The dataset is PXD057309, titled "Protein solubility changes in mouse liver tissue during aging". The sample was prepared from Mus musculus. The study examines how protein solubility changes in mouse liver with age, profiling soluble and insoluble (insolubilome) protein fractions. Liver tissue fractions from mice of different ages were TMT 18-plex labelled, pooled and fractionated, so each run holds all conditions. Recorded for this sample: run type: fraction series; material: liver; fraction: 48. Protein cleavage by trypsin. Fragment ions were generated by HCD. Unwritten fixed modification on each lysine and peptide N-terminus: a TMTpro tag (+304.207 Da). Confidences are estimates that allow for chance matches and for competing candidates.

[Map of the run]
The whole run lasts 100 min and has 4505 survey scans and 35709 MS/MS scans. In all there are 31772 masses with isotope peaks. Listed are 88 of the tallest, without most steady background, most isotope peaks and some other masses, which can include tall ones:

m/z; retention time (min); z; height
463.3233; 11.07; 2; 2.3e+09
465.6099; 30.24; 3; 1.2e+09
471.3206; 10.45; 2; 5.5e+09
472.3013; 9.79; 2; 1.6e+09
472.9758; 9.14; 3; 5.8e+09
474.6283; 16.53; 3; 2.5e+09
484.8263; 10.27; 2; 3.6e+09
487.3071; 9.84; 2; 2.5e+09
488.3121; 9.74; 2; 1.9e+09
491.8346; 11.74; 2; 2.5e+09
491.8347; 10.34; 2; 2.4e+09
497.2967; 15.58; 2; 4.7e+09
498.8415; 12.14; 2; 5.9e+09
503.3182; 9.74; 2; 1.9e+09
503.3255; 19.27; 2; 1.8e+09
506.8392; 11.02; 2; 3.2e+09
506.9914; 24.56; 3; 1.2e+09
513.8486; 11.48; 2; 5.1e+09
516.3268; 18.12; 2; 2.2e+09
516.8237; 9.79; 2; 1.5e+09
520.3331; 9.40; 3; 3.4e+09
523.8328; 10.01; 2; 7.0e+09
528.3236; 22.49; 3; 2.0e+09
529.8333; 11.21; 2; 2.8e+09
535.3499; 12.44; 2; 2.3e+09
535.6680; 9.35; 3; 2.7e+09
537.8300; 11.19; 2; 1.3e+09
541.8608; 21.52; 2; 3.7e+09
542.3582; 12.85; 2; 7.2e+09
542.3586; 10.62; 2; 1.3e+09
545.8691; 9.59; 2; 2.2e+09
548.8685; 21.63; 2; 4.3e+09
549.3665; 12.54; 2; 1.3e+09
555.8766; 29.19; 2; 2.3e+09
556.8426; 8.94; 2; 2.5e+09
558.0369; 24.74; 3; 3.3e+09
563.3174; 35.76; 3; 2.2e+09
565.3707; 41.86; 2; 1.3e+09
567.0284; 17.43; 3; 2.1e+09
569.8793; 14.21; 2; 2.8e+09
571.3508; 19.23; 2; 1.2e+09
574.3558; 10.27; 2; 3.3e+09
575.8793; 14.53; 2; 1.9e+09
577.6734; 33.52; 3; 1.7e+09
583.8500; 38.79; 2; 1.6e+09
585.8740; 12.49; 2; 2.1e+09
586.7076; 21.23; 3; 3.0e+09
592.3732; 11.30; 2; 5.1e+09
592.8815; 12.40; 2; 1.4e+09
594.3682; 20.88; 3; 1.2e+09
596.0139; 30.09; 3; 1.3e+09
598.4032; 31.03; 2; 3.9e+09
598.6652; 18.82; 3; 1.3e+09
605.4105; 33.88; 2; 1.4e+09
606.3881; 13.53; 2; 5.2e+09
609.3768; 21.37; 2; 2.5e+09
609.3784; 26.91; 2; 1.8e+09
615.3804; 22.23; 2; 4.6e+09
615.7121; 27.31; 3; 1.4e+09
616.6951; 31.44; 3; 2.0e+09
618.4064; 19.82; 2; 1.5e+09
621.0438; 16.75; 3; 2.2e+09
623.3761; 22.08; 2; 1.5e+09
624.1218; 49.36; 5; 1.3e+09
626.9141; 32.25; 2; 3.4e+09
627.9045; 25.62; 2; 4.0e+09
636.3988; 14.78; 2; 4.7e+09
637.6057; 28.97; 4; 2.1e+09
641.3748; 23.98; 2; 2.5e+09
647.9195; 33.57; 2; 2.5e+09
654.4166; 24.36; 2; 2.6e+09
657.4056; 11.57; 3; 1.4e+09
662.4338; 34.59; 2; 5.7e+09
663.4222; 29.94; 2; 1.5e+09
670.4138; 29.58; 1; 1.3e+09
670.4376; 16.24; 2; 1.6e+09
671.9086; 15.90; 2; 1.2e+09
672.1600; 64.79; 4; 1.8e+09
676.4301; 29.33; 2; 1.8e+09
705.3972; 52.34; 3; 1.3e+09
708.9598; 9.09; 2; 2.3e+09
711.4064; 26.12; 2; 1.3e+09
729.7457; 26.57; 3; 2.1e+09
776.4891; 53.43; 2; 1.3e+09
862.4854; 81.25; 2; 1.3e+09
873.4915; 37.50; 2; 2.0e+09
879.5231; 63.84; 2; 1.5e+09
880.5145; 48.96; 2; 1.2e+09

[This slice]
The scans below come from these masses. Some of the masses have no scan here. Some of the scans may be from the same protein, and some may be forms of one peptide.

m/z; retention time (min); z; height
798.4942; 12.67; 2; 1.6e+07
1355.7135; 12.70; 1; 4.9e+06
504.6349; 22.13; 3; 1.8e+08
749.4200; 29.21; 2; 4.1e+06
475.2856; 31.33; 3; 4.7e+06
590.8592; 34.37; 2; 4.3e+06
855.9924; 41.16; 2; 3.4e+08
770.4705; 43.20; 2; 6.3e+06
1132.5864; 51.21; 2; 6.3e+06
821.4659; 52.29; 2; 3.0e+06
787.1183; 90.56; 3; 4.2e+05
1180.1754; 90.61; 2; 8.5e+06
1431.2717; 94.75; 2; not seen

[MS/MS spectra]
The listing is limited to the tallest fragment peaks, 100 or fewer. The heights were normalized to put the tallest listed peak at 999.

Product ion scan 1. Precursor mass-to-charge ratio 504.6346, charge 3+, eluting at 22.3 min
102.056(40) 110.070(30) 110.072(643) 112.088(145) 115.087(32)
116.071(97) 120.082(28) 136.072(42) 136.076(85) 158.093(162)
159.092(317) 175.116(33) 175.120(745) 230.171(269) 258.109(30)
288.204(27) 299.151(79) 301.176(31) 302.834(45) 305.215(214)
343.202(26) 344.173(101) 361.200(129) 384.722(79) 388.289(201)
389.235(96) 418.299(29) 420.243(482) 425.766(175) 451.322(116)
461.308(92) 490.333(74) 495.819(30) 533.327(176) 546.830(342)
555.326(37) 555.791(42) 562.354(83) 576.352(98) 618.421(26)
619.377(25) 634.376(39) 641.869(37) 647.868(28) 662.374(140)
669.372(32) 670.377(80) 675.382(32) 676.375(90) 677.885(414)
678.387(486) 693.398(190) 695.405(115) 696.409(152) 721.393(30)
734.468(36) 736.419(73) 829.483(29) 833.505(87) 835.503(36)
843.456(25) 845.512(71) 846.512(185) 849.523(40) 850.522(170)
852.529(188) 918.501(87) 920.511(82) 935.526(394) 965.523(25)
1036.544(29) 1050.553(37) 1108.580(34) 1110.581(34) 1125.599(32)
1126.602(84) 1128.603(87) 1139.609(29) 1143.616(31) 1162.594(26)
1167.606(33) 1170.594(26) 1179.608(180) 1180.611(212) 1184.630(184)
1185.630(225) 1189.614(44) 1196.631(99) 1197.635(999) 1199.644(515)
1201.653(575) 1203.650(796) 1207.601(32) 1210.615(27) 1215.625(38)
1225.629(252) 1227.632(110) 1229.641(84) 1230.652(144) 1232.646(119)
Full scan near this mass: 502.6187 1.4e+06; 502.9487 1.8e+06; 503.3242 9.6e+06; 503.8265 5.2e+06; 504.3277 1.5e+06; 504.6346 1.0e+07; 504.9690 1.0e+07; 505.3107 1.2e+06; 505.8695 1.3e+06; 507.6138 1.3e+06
Fragment ions: y1 at 175.120, y2 at 361.200, y4 at 850.522, y4^2 at 425.766, y6^2 at 546.830, b1 at 420.243, b2 at 533.327, b3 at 662.374, b5^2 at 576.352, y1-NH3 at 158.093, y2-NH3 at 344.173, y4-NH3 at 833.505, a3 at 634.376, int EGK at 619.377, Imm-E at 102.056, Imm-R-NH3 at 112.088, Imm-W at 159.092, whole tag at 305.215
ID: DLEGKWR - almost certain, 98%
From: Fatty acid-binding protein 5 (Fabp5, Q05816)

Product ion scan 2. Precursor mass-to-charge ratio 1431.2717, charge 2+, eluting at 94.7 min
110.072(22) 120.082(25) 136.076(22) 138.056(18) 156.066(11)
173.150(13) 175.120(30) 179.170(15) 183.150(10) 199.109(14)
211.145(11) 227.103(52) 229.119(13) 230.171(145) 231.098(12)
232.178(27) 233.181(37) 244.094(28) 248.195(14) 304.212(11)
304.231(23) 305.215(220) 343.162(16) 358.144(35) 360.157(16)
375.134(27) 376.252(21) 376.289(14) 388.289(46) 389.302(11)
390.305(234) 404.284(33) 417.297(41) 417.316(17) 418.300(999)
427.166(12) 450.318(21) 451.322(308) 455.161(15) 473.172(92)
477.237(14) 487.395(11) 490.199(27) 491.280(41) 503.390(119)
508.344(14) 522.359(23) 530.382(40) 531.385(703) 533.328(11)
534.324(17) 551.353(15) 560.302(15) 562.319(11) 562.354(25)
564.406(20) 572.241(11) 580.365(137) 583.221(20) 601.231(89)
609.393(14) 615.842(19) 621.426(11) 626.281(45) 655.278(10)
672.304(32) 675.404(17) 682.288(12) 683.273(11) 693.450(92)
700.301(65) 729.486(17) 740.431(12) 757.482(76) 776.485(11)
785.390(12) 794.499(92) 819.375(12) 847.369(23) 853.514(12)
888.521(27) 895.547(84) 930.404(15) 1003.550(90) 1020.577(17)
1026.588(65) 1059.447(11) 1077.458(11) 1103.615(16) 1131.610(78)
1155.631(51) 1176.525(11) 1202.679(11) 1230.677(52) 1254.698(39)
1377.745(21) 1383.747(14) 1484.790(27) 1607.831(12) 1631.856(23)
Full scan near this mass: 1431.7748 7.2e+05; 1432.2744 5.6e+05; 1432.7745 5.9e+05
Fragment ions: y1 at 451.322, y2 at 580.365, y3 at 693.450, y4 at 794.499, y5 at 895.547, y6 at 1026.588, y7 at 1155.631, y8 at 1254.698, y9 at 1383.747, y10 at 1484.790, y11 at 1631.856, b1 at 418.300, b2 at 531.385, b4 at 757.482, b5 at 888.521, b6 at 1003.550, b7 at 1131.610, b8 at 1230.677, b9 at 1377.745, b11 at 1607.831, y2-H2O at 562.354, y4-H2O at 776.485, a1 at 390.305, a2 at 503.390, a4 at 729.486, a7 at 1103.615, a8 at 1202.679, int IP-CO at 183.150, int PE-CO at 199.109, int IP at 211.145, int PE at 227.103, int EV at 229.119, int TE at 231.098, int DQ at 244.094, int DQV at 343.162, int PEM at 358.144, int MDQ at 375.134, int PEMD at 473.172, int VFTE at 477.237, int PEMDQ at 601.231, int PEMDQV at 700.301, Imm-F at 120.082, whole tag at 305.215
ID: LIPEMDQVFTEVEMTTLEK - almost certain, 99%
From: Hypoxia up-regulated protein 1 (Hyou1, Q9JKR6)

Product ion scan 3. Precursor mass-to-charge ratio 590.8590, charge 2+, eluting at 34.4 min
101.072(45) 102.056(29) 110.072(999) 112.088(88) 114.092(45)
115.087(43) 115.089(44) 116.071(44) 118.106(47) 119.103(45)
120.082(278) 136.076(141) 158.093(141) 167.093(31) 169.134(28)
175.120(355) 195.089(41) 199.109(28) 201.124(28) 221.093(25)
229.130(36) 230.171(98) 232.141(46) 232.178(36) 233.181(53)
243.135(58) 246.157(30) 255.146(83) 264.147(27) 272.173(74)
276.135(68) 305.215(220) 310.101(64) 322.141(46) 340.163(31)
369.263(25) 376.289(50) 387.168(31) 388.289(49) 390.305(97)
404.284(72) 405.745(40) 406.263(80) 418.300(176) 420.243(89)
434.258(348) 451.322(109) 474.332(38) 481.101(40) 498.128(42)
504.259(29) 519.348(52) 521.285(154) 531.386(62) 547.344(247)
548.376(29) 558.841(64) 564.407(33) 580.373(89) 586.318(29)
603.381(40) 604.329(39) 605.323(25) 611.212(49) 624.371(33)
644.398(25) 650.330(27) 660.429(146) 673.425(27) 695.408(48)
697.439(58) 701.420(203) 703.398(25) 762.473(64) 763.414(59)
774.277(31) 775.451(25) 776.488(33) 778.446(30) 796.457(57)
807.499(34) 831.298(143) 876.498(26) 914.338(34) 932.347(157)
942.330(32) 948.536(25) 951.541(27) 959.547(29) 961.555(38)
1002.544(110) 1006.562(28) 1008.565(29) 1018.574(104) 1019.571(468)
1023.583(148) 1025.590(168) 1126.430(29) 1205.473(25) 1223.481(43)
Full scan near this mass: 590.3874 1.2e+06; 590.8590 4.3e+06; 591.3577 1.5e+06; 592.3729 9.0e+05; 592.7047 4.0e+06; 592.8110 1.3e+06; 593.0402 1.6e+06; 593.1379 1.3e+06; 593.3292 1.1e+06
Fragment ions: y1 at 175.120, y2 at 246.157, y4 at 521.285, y5 at 650.330, y6 at 763.414, b1 at 418.300, b2 at 531.386, b3 at 660.429, b4 at 807.499, y1-NH3 at 158.093, y2-NH3 at 229.130, y4-NH3 at 504.259, a1 at 390.305, Imm-Q at 101.072, Imm-E at 102.056, Imm-R-NH3 at 112.088, Imm-F at 120.082, whole tag at 305.215
ID: IIEFQAR - almost certain, 98%
From: Unconventional myosin-VIIa (Myo7a, P97479)

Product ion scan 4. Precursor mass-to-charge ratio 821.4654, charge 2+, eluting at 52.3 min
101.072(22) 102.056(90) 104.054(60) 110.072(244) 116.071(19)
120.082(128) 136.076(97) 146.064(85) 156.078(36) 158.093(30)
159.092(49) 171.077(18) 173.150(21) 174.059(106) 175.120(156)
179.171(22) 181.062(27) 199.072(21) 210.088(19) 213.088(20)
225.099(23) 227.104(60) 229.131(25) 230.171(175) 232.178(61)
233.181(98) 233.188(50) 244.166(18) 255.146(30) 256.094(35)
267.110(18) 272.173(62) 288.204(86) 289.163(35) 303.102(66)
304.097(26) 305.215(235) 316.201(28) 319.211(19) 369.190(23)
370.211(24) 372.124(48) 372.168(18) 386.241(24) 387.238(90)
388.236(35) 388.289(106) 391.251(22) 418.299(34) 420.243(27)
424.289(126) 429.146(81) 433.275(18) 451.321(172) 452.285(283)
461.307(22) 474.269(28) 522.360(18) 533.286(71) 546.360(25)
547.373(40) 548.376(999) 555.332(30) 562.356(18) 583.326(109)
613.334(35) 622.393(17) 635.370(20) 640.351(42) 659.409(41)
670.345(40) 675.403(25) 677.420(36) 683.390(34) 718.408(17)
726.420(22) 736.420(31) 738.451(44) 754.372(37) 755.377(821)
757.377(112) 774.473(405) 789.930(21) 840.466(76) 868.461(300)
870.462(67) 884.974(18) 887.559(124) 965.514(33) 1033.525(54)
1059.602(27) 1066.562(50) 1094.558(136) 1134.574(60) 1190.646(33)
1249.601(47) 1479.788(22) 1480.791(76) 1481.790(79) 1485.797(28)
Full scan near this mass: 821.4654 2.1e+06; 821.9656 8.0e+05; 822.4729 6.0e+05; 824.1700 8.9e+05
Fragment ions: y1 at 451.321, y2 at 548.376, y3 at 677.420, y4 at 774.473, y5 at 887.559, y7 at 1059.602, y8 at 1190.646, b1 at 452.285, b2 at 583.326, b3 at 640.351, b4 at 755.377, b5 at 868.461, b6 at 965.514, b7 at 1094.558, y3-H2O at 659.409, a1 at 424.289, a2 at 555.332, a5 at 840.466, a7 at 1066.562, int PE at 227.104, int MGD at 304.097, Imm-E at 102.056, Imm-M at 104.054, Imm-F at 120.082, whole tag at 305.215
ID: FMGDLPEPK - almost certain, 99%
From: Unconventional myosin-VIIa (Myo7a, P97479)

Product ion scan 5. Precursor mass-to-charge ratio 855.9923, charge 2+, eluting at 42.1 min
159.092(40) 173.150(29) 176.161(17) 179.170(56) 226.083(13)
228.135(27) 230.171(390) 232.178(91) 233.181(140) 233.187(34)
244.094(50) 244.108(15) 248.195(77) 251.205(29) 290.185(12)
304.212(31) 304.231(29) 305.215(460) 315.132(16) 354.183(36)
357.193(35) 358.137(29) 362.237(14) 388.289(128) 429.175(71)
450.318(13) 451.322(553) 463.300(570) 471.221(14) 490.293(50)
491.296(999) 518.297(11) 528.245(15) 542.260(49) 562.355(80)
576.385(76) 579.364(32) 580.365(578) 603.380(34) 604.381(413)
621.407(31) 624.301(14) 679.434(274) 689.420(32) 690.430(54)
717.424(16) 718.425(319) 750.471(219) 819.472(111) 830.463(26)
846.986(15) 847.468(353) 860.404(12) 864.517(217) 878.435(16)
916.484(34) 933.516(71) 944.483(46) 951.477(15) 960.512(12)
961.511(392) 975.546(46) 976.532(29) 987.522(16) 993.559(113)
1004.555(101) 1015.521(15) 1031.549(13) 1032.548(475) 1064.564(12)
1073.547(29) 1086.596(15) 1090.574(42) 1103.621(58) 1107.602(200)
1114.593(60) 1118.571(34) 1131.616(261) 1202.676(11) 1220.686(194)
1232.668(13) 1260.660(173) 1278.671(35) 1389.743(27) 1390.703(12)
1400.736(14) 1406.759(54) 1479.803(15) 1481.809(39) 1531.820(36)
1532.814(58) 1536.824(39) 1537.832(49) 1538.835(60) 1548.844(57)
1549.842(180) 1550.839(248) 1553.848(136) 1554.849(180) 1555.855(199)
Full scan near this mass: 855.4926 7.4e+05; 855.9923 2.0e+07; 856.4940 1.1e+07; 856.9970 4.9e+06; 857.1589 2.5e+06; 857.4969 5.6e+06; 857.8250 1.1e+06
Fragment ions: y1 at 451.322, y2 at 580.365, y3 at 679.434, y4 at 750.471, y5 at 864.517, y6 at 993.559, y7 at 1107.602, y8 at 1220.686, b1 at 491.296, b2 at 604.381, b3 at 718.425, b4 at 847.468, b5 at 961.511, b6 at 1032.548, b7 at 1131.616, b8 at 1260.660, y2-H2O at 562.355, y6-H2O at 975.546, y6-NH3 at 976.532, y7-NH3 at 1090.574, y8-H2O at 1202.676, b5-NH3 at 944.483, b6-NH3 at 1015.521, b7-NH3 at 1114.593, a1 at 463.300, a2 at 576.385, a3 at 690.430, a4 at 819.472, a5 at 933.516, a6 at 1004.555, a7 at 1103.621, a8 at 1232.668, precursor-H2O^2 at 846.986, int NE-H2O at 226.083, int LN at 228.135, int NE at 244.094, int ENA at 315.132, int NEN at 358.137, int NENA at 429.175, int LNEN at 471.221, Imm-W at 159.092, whole tag at 305.215
ID: WLNENAVEK - almost certain, 99%
From: Adenosylhomocysteinase (Ahcy, P50247)

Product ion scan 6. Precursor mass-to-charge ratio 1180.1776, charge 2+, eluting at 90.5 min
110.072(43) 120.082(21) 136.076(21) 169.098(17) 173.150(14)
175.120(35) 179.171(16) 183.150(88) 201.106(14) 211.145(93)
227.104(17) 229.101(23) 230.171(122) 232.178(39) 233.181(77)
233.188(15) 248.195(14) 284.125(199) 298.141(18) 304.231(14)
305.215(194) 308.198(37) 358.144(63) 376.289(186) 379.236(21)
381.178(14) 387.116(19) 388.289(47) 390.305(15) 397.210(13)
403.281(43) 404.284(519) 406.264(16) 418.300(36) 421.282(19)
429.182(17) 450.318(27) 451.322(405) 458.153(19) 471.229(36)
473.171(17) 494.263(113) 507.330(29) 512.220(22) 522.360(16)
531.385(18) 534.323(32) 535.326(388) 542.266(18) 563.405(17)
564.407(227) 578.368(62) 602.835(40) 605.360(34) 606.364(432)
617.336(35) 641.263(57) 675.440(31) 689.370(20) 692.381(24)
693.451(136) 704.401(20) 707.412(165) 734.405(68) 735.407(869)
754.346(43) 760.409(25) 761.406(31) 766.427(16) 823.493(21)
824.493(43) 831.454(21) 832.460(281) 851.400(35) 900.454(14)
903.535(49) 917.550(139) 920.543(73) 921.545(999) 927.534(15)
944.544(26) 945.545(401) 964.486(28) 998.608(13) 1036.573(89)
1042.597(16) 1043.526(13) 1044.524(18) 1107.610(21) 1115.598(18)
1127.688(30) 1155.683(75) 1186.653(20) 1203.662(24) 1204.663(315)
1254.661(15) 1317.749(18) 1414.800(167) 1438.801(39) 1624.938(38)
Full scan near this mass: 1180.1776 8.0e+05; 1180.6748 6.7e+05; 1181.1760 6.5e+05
Fragment ions: y1 at 451.322, y2 at 564.407, y3 at 693.451, y4 at 824.493, y5 at 921.545, y6 at 1036.573, y7 at 1107.610, y8 at 1204.663, y8^2 at 602.835, y9 at 1317.749, y10 at 1414.800, y12 at 1624.938, b1 at 404.284, b2 at 535.326, b3 at 606.364, b4 at 735.407, b5 at 832.460, b6 at 945.545, b7 at 1042.597, b8 at 1155.683, b11 at 1438.801, y3-H2O at 675.440, y5-H2O at 903.535, y8-H2O at 1186.653, b6-H2O at 927.534, a1 at 376.289, a2 at 507.330, a3 at 578.368, a4 at 707.412, a6 at 917.550, a8 at 1127.688, int PA at 169.098, int PI-CO at 183.150, int PM-CO at 201.106, int PI at 211.145, int EP at 227.104, int PM at 229.101, int PAD at 284.125, int AEP at 298.141, int PIP at 308.198, int PME at 358.144, int PLPA at 379.236, int PADP at 381.178, int LPAD at 397.210, int PIPL at 421.282, int MAEP at 429.182, int PMEL at 471.229, int DPME at 473.171, int PLPAD at 494.263, int PADPM at 512.220, int PADPME at 641.263, whole tag at 305.215
ID: VMAEPIPLPADPMELK - almost certain, 99%
From: Surfeit locus protein 1 (Surf1, P09925)

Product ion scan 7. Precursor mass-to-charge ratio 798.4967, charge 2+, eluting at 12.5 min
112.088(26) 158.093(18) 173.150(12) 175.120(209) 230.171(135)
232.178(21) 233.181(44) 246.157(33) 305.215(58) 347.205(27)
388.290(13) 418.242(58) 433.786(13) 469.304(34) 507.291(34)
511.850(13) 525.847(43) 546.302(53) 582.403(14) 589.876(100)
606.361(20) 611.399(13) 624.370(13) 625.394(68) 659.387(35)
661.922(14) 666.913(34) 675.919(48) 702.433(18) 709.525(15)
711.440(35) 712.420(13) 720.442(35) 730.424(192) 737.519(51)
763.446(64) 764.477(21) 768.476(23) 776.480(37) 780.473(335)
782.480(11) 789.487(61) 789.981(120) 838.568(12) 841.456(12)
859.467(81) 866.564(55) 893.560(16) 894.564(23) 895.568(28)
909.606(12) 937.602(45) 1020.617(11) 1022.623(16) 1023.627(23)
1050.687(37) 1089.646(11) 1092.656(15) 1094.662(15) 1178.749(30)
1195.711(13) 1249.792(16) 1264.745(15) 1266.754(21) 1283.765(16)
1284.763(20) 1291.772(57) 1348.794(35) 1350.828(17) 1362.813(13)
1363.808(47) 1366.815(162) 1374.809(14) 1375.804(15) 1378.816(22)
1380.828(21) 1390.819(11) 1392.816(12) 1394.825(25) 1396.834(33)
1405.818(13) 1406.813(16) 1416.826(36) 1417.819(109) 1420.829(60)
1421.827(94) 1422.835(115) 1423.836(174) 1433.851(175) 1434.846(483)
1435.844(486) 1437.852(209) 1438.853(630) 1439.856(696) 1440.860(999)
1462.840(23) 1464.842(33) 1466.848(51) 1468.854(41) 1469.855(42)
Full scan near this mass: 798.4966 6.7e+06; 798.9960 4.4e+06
Fragment ions: y1 at 175.120, y2 at 246.157, y3 at 347.205, y4 at 418.242, y5 at 546.302, y6 at 659.387, y7 at 730.424, y8 at 859.467, b1 at 737.519, b2 at 866.564, b3 at 937.602, b4 at 1050.687, b4^2 at 525.847, b5 at 1178.749, b5^2 at 589.876, b6 at 1249.792, b6^2 at 625.394, b7 at 1350.828, b7^2 at 675.919, b8^2 at 711.440, y1-NH3 at 158.093, y7-H2O at 712.420, y8-H2O at 841.456, b7-H2O^2 at 666.913, b8-H2O^2 at 702.433, a1 at 709.525, a2 at 838.568, a3 at 909.606, precursor-H2O^2 at 789.487, precursor-NH3^2 at 789.981, Imm-R-NH3 at 112.088, whole tag at 305.215
ID: KEAIQATAR - almost certain, 99%
From: Aspartyl aminopeptidase (Dnpep, Q9Z2W0)

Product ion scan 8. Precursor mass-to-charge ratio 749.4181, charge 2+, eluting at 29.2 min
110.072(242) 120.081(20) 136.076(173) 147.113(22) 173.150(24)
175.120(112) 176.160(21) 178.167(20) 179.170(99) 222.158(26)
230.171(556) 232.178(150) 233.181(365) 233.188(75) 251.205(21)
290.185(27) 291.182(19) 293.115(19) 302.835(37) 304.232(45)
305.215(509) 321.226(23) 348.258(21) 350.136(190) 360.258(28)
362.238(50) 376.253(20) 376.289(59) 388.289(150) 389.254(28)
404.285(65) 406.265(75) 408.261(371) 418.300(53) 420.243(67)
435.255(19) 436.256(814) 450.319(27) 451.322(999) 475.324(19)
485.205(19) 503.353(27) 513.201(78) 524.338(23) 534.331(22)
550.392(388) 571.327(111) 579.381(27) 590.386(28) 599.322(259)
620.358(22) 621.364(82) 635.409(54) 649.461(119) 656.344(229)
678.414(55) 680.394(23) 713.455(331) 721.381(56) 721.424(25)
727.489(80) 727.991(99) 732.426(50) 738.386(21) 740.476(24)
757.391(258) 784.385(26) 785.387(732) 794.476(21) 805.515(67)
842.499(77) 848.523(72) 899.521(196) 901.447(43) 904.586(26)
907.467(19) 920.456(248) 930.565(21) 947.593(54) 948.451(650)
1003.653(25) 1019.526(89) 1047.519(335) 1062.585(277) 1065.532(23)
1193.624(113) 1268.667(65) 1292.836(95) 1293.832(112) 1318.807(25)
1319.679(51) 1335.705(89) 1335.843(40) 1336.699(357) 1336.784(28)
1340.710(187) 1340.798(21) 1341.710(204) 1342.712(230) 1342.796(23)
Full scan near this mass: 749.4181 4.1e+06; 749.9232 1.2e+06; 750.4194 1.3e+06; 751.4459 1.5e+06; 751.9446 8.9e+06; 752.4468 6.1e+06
Fragment ions: y1 at 451.322, y2 at 550.392, y3 at 713.455, y4 at 842.499, y5 at 899.521, y6 at 1062.585, b1 at 436.256, b2 at 599.322, b3 at 656.344, b4 at 785.387, b5 at 948.451, b6 at 1047.519, a1 at 408.261, a2 at 571.327, a4 at 757.391, a5 at 920.456, a6 at 1019.526, int EY at 293.115, int YGE at 350.136, int YGEY at 513.201, Imm-Y at 136.076, whole tag at 305.215
ID: MYGEYVK - almost certain, 99%
From: FYVE, RhoGEF and PH domain-containing protein 4 (Fgd4, Q91ZT5) (or a close relative)

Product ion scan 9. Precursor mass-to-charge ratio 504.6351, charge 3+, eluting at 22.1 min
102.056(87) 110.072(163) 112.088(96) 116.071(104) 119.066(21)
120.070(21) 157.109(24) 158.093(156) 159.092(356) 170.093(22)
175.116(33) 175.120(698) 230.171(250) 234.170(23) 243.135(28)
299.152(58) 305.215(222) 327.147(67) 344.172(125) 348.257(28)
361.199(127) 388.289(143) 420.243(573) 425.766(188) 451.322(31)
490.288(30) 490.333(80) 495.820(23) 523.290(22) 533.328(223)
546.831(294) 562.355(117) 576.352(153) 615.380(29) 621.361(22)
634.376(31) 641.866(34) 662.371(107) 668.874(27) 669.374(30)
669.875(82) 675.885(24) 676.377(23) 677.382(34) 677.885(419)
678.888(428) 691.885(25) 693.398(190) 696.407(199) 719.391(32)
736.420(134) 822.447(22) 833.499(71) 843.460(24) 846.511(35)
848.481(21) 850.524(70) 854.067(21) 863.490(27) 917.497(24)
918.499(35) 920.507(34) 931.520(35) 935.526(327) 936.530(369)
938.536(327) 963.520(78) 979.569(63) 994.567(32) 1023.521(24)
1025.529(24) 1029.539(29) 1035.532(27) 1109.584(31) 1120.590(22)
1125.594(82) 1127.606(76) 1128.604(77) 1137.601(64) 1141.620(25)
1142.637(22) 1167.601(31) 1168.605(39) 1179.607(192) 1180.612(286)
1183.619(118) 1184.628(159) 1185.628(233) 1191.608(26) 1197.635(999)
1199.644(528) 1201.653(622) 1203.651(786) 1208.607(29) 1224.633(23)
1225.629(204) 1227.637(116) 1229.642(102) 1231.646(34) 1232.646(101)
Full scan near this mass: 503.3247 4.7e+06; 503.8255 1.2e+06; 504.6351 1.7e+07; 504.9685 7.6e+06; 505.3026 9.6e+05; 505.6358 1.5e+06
Same precursor as scan 1 and at about the same time. Shared peaks include scan 1's b2, b3, b5^2, y1, y2, y4, y4^2 and y6^2.
Fragment ions: y1 at 175.120, y2 at 361.199, y4 at 850.524, y4^2 at 425.766, y5 at 979.569, y5^2 at 490.288, y6^2 at 546.831, b1 at 420.243, b2 at 533.328, b3 at 662.371, b4 at 719.391, b5^2 at 576.352, y1-H2O at 157.109, y1-NH3 at 158.093, y2-NH3 at 344.172, y4-NH3 at 833.499, a3 at 634.376, Imm-E at 102.056, Imm-R-NH3 at 112.088, Imm-W at 159.092, whole tag at 305.215
ID: DLEGKWR - almost certain, 99%
From: Fatty acid-binding protein 5 (Fabp5, Q05816)

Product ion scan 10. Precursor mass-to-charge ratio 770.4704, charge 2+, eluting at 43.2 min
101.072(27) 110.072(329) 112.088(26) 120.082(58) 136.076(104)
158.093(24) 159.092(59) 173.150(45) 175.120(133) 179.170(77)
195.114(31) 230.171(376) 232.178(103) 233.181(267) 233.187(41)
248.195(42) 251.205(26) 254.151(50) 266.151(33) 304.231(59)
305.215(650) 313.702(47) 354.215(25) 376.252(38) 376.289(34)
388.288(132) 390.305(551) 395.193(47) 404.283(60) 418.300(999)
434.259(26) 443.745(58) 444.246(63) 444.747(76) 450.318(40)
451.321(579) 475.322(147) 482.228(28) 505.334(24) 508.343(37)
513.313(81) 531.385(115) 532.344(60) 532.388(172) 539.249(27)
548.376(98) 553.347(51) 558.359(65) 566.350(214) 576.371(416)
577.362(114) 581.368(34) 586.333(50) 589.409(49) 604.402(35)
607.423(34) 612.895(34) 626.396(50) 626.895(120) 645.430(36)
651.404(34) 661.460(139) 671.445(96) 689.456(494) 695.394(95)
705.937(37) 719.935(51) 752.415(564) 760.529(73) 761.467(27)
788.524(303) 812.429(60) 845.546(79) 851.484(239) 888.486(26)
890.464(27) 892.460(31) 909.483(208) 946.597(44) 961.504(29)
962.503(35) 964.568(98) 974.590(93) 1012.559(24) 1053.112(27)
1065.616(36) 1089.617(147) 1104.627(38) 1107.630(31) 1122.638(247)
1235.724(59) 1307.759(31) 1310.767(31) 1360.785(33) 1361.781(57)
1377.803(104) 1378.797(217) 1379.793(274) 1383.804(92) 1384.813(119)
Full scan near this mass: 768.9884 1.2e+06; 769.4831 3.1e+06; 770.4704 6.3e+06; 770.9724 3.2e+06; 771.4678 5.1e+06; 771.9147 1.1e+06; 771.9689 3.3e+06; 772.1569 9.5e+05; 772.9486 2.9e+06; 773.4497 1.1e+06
Fragment ions: y1 at 451.321, y2 at 566.350, y3 at 695.394, y4 at 752.415, y5 at 851.484, y6 at 964.568, y7 at 1065.616, y8 at 1122.638, b1 at 418.300, b2 at 475.322, b3 at 576.371, b4 at 689.456, b5 at 788.524, b6 at 845.546, b7 at 974.590, b8 at 1089.617, y8-H2O at 1104.627, b3-H2O at 558.359, b4-H2O at 671.445, a1 at 390.305, a3 at 548.376, a4 at 661.460, a5 at 760.529, a7 at 946.597, precursor-H2O^2 at 761.467, whole tag at 305.215
ID: IGTLVGEDK - almost certain, 99%
From: NADH dehydrogenase [ubiquinone] 1 alpha subcomplex subunit 12 (Ndufa12, Q7TMF3)

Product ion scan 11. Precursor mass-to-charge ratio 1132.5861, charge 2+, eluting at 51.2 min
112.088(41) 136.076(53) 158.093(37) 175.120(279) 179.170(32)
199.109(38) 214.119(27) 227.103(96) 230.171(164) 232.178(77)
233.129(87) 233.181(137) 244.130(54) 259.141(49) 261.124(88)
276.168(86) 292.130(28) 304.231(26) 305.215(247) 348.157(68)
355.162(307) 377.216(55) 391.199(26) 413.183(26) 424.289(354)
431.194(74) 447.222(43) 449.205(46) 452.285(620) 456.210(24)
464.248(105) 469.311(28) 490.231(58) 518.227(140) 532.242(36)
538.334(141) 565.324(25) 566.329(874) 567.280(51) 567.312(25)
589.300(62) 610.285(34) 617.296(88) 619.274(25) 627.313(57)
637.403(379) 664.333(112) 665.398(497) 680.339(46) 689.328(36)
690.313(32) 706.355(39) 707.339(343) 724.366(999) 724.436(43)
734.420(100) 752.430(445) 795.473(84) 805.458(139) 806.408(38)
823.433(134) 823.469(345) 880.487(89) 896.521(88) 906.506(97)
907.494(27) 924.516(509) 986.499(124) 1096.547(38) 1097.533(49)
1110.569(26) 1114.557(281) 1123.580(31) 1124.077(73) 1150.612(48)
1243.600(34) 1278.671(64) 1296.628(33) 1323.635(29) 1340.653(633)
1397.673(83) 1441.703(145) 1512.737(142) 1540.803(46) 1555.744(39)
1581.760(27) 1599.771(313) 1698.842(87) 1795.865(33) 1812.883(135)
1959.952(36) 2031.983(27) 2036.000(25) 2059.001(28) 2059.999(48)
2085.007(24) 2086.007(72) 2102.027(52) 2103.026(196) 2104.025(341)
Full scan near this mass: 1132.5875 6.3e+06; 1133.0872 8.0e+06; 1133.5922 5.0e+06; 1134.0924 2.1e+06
Fragment ions: y1 at 175.120, y2 at 276.168, y3 at 377.216, y4 at 464.248, y5 at 627.313, y6 at 724.366, y7 at 823.433, y8 at 986.499, y9 at 1114.557, y10 at 1243.600, y11 at 1340.653, y13 at 1512.737, y14 at 1599.771, y15 at 1698.842, y16 at 1812.883, b1 at 452.285, b2 at 566.329, b3 at 665.398, b4 at 752.430, b5 at 823.469, b6 at 924.516, b8 at 1150.612, b9 at 1278.671, b11 at 1540.803, y1-NH3 at 158.093, y2-NH3 at 259.141, y4-NH3 at 447.222, y5-NH3 at 610.285, y6-H2O at 706.355, y6-NH3 at 707.339, y7-NH3 at 806.408, y9-H2O at 1096.547, y9-NH3 at 1097.533, y11-NH3 at 1323.635, y14-H2O at 1581.760, y16-NH3 at 1795.865, b4-H2O at 734.420, b5-H2O at 805.458, b6-H2O at 906.506, b6-NH3 at 907.494, a1 at 424.289, a2 at 538.334, a3 at 637.403, a4 at 724.436, a5 at 795.473, a6 at 896.521, precursor-H2O^2 at 1123.580, precursor-NH3^2 at 1124.077, int TP at 199.109, int NV at 214.119, int PE at 227.103, int PY-CO at 233.129, int PY at 261.124, int QY at 292.130, int PYS at 348.157, int PEQ at 355.162, int QYV at 391.199, int PYST at 449.205, int TPEQ at 456.210, int PEQY at 518.227, int PEQYV at 617.296, Imm-R-NH3 at 112.088, Imm-Y at 136.076, whole tag at 305.215
ID: FNVSATPEQYVPYSTTR - almost certain, 99%
From: NADH dehydrogenase [ubiquinone] 1 alpha subcomplex subunit 12 (Ndufa12, Q7TMF3)

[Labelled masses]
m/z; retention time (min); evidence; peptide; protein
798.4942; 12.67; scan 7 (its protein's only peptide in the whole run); KEAIQATAR; Dnpep (rests on one peptide)
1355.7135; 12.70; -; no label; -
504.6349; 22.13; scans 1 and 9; DLEGKWR; Fabp5
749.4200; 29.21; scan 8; MYGEYVK; Fgd4 (or a close relative)
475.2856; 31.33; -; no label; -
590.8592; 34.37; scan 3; IIEFQAR; Myo7a
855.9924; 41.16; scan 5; WLNENAVEK; Ahcy
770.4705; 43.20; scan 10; IGTLVGEDK; Ndufa12
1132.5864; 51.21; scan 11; FNVSATPEQYVPYSTTR; Ndufa12
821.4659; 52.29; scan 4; FMGDLPEPK; Myo7a
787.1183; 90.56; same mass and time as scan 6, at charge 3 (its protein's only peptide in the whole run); VMAEPIPLPADPMELK; Surf1 (rests on one peptide)
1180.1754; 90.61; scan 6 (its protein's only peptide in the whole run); VMAEPIPLPADPMELK; Surf1 (rests on one peptide)
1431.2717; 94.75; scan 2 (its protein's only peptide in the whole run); LIPEMDQVFTEVEMTTLEK; Hyou1 (rests on one peptide)

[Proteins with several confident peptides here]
- Scans 3 and 4: 2 peptides of Unconventional myosin-VIIa (Myo7a, P97479). These scans cover residues 817-823 and 1048-1056 of its 2215 residues.
- Scans 10 and 11: 2 peptides of NADH dehydrogenase [ubiquinone] 1 alpha subcomplex subunit 12 (Ndufa12, Q7TMF3). These scans cover residues 35-43 and 115-131 of its 145 residues.